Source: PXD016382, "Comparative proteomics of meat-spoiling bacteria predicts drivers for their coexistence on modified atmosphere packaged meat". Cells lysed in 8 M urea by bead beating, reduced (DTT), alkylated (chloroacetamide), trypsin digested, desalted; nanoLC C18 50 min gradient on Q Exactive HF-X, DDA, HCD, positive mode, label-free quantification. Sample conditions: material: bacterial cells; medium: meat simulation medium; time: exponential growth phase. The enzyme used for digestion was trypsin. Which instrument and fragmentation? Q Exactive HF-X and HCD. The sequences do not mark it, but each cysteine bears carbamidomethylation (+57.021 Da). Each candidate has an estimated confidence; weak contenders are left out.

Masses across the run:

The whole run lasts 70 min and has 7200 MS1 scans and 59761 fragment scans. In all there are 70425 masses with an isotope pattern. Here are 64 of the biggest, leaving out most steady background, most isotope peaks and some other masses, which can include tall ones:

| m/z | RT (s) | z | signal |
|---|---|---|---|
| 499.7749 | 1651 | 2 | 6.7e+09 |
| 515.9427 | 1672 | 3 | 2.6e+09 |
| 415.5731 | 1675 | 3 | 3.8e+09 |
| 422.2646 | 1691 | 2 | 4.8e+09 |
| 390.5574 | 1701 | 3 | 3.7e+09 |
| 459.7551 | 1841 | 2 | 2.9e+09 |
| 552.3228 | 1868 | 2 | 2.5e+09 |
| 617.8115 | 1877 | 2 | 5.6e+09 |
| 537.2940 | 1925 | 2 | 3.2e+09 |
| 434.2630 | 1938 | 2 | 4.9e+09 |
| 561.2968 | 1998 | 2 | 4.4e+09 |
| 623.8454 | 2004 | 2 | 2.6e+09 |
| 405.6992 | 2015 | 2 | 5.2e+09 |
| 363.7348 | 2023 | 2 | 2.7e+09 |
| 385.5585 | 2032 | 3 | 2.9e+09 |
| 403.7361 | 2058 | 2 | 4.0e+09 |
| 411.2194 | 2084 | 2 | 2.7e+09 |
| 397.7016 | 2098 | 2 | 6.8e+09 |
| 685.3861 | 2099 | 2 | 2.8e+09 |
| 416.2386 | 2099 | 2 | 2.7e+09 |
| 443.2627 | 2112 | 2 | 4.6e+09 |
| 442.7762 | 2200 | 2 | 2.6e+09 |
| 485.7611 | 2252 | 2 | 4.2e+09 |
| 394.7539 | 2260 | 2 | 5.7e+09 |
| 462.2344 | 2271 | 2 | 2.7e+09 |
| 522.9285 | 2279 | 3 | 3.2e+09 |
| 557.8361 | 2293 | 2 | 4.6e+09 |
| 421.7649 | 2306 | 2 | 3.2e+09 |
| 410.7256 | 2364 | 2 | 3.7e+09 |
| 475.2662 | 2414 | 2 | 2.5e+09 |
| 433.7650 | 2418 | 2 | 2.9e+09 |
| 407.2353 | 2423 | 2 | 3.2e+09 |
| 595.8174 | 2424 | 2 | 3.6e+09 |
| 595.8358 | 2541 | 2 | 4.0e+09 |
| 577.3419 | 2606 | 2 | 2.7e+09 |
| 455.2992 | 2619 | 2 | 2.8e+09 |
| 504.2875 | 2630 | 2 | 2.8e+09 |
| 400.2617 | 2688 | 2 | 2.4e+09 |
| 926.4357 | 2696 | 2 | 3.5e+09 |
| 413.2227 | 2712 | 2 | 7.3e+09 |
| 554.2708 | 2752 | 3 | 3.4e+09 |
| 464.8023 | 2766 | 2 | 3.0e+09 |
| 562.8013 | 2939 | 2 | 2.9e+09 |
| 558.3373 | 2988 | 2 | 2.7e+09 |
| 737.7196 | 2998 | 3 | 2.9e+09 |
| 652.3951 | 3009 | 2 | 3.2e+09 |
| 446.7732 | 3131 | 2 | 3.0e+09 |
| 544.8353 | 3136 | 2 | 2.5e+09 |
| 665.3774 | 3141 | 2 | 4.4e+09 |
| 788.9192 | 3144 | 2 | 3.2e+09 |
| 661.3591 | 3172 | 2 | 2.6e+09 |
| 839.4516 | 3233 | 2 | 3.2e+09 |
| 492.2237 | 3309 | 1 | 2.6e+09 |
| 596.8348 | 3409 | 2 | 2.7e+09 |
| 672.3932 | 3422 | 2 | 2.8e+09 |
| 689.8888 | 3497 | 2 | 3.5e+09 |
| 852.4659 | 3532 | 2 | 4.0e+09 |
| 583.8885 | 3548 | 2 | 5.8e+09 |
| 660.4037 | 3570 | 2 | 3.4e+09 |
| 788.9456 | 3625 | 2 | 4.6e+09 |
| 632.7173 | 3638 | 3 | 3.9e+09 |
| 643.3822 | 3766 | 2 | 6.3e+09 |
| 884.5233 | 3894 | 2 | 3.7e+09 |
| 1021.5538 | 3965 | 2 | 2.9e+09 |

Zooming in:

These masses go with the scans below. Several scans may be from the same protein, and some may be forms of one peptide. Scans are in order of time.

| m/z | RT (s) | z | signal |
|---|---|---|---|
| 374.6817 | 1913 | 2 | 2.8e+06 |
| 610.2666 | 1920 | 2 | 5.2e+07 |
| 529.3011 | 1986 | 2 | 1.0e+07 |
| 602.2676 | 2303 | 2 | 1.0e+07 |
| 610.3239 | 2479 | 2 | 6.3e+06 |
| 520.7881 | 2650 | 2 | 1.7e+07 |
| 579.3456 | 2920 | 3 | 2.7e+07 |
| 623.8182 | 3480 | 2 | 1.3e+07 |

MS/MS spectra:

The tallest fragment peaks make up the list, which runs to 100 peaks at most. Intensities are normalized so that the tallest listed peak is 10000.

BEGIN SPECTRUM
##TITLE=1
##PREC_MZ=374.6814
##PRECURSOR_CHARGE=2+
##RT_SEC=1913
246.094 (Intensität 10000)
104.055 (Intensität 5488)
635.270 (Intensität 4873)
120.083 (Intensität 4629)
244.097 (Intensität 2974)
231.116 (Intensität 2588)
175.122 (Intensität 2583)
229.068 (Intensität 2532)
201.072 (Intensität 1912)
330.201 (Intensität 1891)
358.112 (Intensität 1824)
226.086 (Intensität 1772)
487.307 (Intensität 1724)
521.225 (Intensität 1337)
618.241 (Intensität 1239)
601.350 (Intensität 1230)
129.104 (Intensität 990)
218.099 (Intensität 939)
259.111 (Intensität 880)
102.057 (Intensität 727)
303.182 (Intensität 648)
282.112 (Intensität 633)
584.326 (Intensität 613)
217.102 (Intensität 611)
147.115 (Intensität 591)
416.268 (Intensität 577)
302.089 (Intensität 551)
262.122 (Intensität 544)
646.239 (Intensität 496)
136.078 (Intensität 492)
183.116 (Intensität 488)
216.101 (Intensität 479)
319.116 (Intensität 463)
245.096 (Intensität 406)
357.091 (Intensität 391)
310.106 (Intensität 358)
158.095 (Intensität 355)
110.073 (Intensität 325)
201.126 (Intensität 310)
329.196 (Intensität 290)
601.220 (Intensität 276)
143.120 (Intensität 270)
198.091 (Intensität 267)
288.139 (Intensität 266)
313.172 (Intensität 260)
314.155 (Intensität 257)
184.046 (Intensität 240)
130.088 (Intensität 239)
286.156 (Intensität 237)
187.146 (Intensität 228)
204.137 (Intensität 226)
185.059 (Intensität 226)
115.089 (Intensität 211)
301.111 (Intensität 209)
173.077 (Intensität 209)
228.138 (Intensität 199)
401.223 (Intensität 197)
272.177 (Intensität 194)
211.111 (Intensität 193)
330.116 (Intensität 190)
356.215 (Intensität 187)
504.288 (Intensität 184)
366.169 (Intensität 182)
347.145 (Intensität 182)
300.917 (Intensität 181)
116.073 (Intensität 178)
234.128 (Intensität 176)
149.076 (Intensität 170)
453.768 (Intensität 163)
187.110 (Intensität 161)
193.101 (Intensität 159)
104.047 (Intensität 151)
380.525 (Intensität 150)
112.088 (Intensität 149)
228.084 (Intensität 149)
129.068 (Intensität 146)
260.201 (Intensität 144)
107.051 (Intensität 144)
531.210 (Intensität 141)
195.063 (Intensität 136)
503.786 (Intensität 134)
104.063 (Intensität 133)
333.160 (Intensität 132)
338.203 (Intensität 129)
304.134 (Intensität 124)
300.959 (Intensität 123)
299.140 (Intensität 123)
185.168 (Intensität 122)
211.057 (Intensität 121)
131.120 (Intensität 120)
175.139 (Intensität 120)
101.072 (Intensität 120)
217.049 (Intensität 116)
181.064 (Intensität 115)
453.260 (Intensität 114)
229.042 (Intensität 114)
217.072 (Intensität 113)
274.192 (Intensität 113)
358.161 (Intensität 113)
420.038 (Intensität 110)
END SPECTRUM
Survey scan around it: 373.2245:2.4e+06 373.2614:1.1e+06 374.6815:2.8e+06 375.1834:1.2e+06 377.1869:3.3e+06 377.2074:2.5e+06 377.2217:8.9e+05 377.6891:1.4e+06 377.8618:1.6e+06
Assignments: no ion series assigned
First choice: unidentified

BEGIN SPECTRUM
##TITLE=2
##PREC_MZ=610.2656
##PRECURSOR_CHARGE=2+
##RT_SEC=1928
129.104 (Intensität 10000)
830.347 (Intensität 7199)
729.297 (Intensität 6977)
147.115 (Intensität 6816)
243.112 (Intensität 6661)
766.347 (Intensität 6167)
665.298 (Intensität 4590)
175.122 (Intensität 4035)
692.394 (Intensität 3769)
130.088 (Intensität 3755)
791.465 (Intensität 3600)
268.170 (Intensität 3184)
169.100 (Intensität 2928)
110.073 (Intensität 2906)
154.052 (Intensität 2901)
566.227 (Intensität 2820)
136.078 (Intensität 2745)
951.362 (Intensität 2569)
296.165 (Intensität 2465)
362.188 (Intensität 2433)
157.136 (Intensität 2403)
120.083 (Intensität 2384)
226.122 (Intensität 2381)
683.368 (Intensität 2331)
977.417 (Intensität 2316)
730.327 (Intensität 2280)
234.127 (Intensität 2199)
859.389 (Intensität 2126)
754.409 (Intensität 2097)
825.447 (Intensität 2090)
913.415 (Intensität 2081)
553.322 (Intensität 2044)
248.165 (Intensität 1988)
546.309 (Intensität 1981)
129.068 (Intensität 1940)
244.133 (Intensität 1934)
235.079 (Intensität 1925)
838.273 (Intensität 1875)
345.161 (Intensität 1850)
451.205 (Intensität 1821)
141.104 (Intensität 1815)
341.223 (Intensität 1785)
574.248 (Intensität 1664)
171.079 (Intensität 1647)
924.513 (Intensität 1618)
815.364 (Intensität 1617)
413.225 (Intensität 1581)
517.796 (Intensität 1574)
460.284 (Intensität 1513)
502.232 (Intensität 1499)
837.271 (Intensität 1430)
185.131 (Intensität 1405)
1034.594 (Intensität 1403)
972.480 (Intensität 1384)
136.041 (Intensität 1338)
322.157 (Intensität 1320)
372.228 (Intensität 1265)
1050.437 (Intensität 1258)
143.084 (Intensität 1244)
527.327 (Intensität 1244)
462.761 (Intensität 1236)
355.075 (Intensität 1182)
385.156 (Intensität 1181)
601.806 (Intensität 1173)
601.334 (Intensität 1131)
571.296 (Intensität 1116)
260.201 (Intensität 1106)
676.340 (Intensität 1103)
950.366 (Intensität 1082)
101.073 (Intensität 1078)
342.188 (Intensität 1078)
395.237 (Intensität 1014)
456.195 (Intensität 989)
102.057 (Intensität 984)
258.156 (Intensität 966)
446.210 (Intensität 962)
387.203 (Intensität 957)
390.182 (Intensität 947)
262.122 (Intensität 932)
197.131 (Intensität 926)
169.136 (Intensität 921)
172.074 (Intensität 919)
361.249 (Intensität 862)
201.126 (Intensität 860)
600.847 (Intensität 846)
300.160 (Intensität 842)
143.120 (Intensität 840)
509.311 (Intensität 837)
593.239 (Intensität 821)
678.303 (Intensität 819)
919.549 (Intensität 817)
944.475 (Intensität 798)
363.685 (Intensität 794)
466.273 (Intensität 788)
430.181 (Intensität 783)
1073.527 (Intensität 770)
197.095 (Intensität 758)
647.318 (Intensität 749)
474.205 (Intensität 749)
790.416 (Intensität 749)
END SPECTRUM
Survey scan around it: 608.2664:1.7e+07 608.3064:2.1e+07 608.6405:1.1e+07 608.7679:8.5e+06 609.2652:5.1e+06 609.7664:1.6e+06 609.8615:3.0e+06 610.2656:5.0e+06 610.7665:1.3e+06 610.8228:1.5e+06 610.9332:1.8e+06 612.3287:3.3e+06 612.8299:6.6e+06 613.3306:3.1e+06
Assignments:
ion	m/z
y_1 +R	175.122
y_2 +M[+15.9949]	322.157
y_3 +E	451.205
y_4 +D	566.227
y_5 +Y	729.297
y_6 +T	830.347
y_7 +F	977.417
b_2 +AG	129.068
b_3 +N	243.112
b_4 +F	390.182
y_3-64	387.203
y_4-64	502.232
y_5-64	665.298
y_6-64	766.347
y_7-64	913.415
b_5-17	474.205
a_2	101.073
a_4	362.188
Imm-E	102.057
Imm-F	120.083
Imm-Y	136.078
First choice: AGNFTYDEM[+15.9949]R
Posterior probability: 99%
Other possibilities: none
Protein: Collagenase-like protease (yrrO, A0A1D2LTC6)

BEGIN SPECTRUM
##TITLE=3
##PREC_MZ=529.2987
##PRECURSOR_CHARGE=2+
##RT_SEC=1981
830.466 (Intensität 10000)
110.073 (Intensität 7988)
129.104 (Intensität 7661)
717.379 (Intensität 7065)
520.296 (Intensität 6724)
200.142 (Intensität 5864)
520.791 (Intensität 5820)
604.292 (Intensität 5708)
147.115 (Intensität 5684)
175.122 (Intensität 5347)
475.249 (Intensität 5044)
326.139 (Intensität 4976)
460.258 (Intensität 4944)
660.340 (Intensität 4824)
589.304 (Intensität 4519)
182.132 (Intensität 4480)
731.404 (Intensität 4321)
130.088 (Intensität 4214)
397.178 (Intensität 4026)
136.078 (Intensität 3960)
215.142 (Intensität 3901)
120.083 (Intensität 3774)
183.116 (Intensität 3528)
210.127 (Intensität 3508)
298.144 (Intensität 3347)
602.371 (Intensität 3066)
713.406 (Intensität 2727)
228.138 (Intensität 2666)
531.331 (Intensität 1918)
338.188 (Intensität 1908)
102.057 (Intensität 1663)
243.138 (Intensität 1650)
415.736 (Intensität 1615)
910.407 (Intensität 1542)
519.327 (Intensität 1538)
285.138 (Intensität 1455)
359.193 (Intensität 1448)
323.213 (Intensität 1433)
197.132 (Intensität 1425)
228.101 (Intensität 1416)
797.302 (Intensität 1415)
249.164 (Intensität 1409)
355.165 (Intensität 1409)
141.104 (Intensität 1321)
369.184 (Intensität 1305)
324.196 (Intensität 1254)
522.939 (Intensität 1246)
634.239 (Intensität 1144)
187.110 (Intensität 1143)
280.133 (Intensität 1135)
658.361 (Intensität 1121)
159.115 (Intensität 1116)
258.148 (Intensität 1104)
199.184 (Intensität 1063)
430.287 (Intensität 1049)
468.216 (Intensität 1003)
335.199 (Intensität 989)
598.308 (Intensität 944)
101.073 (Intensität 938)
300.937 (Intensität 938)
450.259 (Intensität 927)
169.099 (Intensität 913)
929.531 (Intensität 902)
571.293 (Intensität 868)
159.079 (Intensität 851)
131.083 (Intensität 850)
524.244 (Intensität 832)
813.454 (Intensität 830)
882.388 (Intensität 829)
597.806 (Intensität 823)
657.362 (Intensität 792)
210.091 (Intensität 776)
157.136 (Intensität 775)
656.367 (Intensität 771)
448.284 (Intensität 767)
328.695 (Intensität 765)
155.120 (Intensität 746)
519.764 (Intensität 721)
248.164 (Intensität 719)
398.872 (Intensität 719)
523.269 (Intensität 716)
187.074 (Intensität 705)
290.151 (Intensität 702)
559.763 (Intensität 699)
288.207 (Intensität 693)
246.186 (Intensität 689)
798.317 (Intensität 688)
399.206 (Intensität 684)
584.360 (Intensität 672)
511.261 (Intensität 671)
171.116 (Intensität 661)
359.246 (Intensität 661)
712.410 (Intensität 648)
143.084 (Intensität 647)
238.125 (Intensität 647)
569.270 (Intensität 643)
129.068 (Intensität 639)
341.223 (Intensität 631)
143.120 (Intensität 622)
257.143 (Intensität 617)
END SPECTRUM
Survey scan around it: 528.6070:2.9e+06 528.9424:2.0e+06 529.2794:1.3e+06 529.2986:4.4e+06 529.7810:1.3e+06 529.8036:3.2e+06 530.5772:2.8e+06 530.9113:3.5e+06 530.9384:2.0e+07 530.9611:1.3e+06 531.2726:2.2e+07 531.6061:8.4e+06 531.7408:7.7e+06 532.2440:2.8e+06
Assignments:
ion	m/z
y_1 +R	175.122
y_2 +Y	338.188
y_3 +H	475.249
y_4 +E	604.292
y_5 +L	717.379
y_5^2	359.193
y_6 +I	830.466
y_6^2	415.736
y_7 +V	929.531
b_2 +QV	228.138
b_3 +I	341.223
b_2-18	210.127
b_3-18	323.213
b_3-17	324.196
a_1	101.073
a_2	200.142
precursor-18^2	520.296
precursor-17^2	520.791
Imm-E	102.057
Imm-H	110.073
Imm-Y	136.078
First choice: QVILEHYR
Posterior probability: 99%
Other possibilities: none
Protein: Iron-sulfur cluster assembly sulfur-transfer protein (Zn(2+)-dependent) (sufU, A0A1D2LW02)

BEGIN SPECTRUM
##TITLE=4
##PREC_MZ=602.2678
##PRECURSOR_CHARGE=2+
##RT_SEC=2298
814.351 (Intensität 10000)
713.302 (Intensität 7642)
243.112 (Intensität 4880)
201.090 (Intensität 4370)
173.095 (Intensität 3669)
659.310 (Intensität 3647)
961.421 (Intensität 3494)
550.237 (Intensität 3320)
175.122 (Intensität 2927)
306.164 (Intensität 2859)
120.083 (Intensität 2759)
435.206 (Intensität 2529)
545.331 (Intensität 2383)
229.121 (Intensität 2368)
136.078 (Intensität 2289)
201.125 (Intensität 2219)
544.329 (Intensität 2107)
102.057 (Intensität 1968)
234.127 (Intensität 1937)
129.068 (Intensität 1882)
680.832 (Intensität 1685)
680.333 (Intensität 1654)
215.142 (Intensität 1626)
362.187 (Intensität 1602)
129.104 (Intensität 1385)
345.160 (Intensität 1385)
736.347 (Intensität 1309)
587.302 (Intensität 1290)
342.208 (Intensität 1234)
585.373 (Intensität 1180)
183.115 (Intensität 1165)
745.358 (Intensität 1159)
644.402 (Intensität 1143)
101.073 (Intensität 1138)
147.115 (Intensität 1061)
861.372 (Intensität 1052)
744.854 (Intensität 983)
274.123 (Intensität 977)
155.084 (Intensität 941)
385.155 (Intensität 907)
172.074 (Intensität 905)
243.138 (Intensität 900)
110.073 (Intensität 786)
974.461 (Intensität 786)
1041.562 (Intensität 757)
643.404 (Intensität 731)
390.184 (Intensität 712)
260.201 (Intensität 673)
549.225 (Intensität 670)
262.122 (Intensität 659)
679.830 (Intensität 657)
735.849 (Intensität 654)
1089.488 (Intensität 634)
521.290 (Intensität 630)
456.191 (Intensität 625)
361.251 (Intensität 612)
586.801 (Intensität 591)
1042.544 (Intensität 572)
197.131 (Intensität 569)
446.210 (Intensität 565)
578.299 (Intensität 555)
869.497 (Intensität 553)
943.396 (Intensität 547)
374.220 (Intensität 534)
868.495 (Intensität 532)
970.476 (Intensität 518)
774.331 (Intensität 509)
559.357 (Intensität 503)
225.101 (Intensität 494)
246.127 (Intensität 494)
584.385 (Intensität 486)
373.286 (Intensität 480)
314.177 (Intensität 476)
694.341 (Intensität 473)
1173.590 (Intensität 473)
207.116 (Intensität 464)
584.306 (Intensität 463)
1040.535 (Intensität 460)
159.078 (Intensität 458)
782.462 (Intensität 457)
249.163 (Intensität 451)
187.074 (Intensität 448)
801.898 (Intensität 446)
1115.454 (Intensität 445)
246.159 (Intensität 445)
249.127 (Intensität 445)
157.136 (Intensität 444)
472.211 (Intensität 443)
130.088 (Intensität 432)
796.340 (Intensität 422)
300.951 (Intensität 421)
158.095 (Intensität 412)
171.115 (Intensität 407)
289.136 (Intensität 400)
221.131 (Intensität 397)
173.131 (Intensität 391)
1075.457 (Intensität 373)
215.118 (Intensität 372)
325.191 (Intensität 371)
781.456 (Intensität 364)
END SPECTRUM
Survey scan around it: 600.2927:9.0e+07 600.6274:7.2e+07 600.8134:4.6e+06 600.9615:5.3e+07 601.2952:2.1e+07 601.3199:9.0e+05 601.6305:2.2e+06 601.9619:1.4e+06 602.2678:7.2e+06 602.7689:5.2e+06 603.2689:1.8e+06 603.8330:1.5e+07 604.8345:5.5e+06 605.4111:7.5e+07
Compared with scan 2, the neutral mass is about 16.00 Da lighter. Recurring here: scan 2's b_2, b_3, b_4 and y_1. Moved by the same mass: that scan's y_2 to 306.164, y_3 to 435.206, y_4 to 550.237, y_5 to 713.302, y_6 to 814.351.
Assignments:
ion	m/z
y_1 +R	175.122
y_2 +M	306.164
y_3 +E	435.206
y_4 +D	550.237
y_5 +Y	713.302
y_6 +T	814.351
y_7 +F	961.421
y_8 +N	1075.457
b_2 +AG	129.068
b_3 +N	243.112
b_4 +F	390.184
y_1-17	158.095
y_2-17	289.136
y_6-18	796.340
y_7-18^2	472.211
y_9-17	1115.454
b_3-18	225.101
a_2	101.073
a_3	215.118
a_4	362.187
Imm-E	102.057
Imm-F	120.083
Imm-Y	136.078
First choice: AGNFTYDEMR
Posterior probability: 99%
Other possibilities: none
Protein: Collagenase-like protease (yrrO, A0A1D2LTC6)

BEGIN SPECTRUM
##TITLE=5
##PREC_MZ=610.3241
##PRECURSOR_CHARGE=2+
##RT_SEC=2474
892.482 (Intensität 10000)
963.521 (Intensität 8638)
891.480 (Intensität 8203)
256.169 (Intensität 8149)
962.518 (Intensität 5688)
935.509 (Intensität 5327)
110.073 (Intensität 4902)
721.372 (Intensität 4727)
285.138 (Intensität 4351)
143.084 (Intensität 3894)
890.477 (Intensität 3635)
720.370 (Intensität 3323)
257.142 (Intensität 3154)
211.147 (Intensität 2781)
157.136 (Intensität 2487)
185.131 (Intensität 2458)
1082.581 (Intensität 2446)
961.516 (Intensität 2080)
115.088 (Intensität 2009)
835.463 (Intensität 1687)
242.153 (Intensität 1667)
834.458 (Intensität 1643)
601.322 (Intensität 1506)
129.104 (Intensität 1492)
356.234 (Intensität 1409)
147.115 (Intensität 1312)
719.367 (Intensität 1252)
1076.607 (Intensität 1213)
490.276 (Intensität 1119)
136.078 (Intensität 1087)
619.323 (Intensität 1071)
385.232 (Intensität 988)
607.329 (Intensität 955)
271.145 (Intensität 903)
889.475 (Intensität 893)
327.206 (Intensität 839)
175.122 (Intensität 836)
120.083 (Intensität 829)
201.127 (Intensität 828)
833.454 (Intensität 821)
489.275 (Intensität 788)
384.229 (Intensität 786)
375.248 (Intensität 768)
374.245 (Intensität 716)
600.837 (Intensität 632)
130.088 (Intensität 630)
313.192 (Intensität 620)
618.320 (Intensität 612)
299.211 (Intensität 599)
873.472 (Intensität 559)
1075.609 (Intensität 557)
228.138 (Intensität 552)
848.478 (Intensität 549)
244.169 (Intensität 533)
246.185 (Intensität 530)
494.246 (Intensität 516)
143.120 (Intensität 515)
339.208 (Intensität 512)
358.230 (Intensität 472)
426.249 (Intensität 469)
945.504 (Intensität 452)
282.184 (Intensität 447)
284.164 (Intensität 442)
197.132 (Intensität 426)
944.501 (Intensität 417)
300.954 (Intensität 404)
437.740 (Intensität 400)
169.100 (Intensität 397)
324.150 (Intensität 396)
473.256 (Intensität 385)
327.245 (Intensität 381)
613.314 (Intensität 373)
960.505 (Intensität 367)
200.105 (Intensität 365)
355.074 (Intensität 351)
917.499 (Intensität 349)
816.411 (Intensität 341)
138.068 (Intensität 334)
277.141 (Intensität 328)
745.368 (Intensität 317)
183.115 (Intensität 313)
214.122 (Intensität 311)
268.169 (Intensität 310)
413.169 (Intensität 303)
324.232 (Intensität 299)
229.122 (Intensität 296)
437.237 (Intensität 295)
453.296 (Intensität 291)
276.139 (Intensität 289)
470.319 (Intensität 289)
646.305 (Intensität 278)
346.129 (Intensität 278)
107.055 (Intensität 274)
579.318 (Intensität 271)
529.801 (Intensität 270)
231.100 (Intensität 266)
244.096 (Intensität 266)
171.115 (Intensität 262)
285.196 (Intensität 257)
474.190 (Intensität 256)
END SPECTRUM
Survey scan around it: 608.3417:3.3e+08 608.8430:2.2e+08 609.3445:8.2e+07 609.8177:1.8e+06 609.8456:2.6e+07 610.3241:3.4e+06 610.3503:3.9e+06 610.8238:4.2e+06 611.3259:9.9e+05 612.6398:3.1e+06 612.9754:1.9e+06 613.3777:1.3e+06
Assignments:
ion	m/z
y_1 +R	175.122
y_4 +TSM	494.246
y_5 +I	607.329
y_7 +QI	848.478
y_8 +S	935.509
y_9 +F	1082.581
b_2 +HF	285.138
b_5 +SQI	613.314
y_8-18	917.499
a_2	257.142
precursor-18^2	601.322
Imm-H	110.073
Imm-F	120.083
First choice: HFSQIITSMR
Posterior probability: 99%
Other possibilities: none
Protein: Collagenase-like protease (yrrO, A0A1D2LTC6)

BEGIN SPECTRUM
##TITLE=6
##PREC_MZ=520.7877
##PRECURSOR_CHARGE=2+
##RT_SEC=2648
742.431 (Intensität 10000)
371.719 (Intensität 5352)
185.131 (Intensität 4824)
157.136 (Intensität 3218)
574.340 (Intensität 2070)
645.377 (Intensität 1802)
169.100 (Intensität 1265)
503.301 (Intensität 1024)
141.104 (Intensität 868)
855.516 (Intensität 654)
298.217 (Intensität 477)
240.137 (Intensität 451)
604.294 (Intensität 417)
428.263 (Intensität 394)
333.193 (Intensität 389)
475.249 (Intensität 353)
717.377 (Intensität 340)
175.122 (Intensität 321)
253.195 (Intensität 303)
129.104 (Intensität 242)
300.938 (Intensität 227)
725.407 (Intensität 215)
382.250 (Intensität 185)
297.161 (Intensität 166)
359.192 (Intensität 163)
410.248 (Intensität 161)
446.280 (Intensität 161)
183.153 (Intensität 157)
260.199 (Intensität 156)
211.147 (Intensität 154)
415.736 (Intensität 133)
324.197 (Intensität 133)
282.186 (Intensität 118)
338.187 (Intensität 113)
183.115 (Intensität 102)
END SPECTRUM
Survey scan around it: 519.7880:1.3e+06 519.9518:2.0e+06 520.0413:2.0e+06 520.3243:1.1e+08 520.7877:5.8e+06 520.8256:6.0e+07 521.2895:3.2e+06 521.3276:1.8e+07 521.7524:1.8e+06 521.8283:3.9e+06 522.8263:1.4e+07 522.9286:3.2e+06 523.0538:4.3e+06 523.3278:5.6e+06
Against scan 3, this peptide measures about 17.02 Da lighter. Shared peaks include that scan's y_1, y_2, y_3, y_4, y_5, y_5^2 and y_6^2. Shifted by that mass: that scan's b_3 to 324.197.
Assignments:
ion	m/z
y_1 +R	175.122
y_2 +Y	338.187
y_3 +H	475.249
y_4 +E	604.294
y_5 +L	717.377
y_5^2	359.192
y_6^2 +I	415.736
b_3 +[-17.0265]-QVI	324.197
a_2	183.115
First choice: [-17.0265]-QVILEHYR
Posterior probability: 90%
Other possibilities: none
Protein: Iron-sulfur cluster assembly sulfur-transfer protein (Zn(2+)-dependent) (sufU, A0A1D2LW02)
Likely also present: AIIPAAGLGTR/2 at m/z 520.32, with b_2 185.131, b_3 298.217, y_3 333.193, y_4 446.280, y_5 503.301, y_6 574.340, y_7 645.377, y_8 742.431, y_9 855.516

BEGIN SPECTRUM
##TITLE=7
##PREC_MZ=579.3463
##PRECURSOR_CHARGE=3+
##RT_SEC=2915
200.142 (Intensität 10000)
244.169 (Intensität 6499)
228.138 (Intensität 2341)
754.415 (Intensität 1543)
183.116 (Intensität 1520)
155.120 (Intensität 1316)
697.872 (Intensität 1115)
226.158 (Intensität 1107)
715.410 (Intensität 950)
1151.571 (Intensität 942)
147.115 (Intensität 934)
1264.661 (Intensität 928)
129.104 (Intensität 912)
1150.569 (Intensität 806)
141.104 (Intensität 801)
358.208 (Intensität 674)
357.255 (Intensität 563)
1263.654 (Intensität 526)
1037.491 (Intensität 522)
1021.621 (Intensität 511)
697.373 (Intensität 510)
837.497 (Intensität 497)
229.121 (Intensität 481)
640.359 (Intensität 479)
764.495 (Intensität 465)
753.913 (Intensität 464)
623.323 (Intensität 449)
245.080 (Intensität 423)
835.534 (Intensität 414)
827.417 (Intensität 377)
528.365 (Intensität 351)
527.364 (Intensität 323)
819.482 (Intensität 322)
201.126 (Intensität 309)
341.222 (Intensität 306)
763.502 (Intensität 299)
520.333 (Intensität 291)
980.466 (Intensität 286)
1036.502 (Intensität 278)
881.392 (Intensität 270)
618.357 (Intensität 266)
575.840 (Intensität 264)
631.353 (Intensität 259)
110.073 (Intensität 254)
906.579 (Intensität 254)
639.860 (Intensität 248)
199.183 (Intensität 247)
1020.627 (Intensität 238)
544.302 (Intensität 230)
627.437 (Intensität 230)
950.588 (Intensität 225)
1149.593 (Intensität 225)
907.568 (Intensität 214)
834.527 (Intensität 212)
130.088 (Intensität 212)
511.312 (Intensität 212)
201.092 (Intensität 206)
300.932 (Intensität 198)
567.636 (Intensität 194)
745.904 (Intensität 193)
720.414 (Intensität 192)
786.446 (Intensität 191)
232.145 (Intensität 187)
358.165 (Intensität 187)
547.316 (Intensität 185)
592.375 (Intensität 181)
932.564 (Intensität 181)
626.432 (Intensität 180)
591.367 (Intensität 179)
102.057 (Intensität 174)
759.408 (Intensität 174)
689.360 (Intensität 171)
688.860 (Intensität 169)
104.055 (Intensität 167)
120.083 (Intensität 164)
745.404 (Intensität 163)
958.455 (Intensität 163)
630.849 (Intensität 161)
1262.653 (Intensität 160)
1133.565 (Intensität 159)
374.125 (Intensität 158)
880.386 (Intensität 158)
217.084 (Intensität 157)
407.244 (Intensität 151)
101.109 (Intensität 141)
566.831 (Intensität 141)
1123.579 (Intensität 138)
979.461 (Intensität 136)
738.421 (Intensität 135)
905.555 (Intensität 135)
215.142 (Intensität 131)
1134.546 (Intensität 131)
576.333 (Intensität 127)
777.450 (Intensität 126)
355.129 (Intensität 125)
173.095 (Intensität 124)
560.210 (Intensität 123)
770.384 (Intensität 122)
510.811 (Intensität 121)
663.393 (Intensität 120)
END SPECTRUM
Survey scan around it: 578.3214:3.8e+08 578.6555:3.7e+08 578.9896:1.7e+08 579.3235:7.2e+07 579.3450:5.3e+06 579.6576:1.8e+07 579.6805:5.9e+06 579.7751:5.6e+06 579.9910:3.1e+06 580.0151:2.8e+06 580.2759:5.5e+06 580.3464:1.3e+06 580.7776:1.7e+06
Assignments:
ion	m/z
y_1 +K	147.115
y_5	547.316
y_6 +A	618.357
y_7 +P	715.410
y_7^2	358.208
y_8 +A	786.446
b_6	738.421
b_7 +V	837.497
b_8 +L	950.588
b_9 +A	1021.621
b_9^2	511.312
y_1-18	129.104
y_1-17	130.088
b_5-18	591.367
b_6-18	720.414
b_7-18	819.482
b_8-18	932.564
a_1	102.057
a_2	215.142
Imm-K	101.109
First choice: ELIRPEVLAPAGTLEK
Posterior probability: 90%
Other possibilities: none
Protein: Collagenase-like protease (yrrO, A0A1D2LTC6)
Likely also present: NILDEENAAHVGIIPK/3 at m/z 578.32, with b_2 228.138, y_2 244.169, b_3 341.222, y_3 357.255, y_5 527.364, y_6 626.432, y_8 834.527

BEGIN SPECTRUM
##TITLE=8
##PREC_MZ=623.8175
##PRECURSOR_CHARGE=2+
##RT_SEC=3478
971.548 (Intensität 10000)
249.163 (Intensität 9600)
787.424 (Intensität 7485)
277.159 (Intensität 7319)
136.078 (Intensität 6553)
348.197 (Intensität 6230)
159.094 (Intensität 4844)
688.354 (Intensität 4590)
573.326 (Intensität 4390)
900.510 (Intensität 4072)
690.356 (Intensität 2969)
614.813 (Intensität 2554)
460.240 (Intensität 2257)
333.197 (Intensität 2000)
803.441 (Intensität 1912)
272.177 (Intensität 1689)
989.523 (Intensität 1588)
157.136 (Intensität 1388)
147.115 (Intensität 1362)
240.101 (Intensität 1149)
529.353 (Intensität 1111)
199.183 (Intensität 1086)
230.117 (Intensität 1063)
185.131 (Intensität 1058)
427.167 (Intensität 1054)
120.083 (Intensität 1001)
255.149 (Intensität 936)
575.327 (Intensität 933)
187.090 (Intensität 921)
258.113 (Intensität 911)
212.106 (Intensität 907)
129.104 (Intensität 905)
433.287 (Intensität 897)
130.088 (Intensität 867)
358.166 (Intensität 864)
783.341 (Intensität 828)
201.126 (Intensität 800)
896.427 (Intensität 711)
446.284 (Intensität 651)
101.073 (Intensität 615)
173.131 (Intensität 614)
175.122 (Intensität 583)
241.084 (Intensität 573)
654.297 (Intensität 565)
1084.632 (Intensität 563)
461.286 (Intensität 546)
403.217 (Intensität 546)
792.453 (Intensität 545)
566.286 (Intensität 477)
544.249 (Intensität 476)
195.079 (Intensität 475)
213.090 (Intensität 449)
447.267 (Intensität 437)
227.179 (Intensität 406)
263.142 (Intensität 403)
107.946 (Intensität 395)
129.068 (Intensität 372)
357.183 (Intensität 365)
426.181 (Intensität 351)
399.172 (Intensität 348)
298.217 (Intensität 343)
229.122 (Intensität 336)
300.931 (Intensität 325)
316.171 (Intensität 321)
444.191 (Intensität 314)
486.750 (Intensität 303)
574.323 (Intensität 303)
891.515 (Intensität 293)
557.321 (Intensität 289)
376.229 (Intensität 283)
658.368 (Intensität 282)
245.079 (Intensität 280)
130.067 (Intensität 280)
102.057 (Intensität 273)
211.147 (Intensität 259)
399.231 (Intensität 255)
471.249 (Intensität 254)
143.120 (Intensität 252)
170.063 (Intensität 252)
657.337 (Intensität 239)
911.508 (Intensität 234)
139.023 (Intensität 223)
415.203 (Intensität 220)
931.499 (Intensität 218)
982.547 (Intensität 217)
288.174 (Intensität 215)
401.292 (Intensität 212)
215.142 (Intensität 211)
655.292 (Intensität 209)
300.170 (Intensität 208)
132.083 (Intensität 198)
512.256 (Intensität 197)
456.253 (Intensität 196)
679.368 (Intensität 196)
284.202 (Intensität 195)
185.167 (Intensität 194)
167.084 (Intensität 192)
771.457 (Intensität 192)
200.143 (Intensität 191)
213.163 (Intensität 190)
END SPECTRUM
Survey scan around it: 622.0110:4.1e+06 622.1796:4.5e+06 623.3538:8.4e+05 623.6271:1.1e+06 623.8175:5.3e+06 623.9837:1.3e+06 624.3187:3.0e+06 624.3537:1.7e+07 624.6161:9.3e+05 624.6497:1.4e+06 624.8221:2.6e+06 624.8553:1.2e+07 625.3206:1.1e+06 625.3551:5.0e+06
Assignments:
ion	m/z
y_1 +K	147.115
y_2 +W	333.197
y_3 +L	446.284
y_4 +E	575.327
y_5 +D	690.356
y_6 +I	803.441
y_7 +W	989.523
b_2 +QE	258.113
b_3 +W	444.191
y_1-18	129.104
y_1-17	130.088
y_2-17	316.171
y_4-18	557.321
y_7-17^2	486.750
b_2-18	240.101
b_2-17	241.084
b_3-18	426.181
b_3-17	427.167
b_5-18	654.297
b_6-18	783.341
b_7-18	896.427
a_1	101.073
a_2	230.117
precursor-18^2	614.813
int IDE	358.166
int WID	415.203
int IDEL	471.249
int EWID	544.249
Imm-E	102.057
Imm-W	159.094
First choice: QEWIDELWK
Posterior probability: 99%
Other possibilities: none
Protein: Collagenase-like protease (yrrO, A0A1D2LTC6)
Likely also present: YLAIVDLGMPR/2 at m/z 624.35, with y_1 175.122, y_2 272.177, b_2 277.159, b_3 348.197, y_3 403.217, y_4 460.240, b_4 461.286, y_5 573.326, y_6 688.354, y_7 787.424, y_8 900.510, y_9 971.548, y_10 1084.632

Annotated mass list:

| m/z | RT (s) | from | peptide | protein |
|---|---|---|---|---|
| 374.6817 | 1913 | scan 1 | no label | - |
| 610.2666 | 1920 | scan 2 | AGNFTYDEM[+15.9949]R | yrrO |
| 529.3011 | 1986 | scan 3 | QVILEHYR | sufU |
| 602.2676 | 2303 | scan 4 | AGNFTYDEMR | yrrO |
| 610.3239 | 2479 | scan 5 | HFSQIITSMR | yrrO |
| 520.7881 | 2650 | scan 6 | [-17.0265]-QVILEHYR | sufU |
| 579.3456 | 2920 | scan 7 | ELIRPEVLAPAGTLEK | yrrO |
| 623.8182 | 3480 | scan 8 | QEWIDELWK | yrrO |

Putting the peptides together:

- Scans 2, 4, 5, 7 and 8: 4 peptides of Collagenase-like protease (yrrO, A0A1D2LTC6). These scans cover residues 4-19, 44-53, 289-297 and 367-376 of its 411 residues.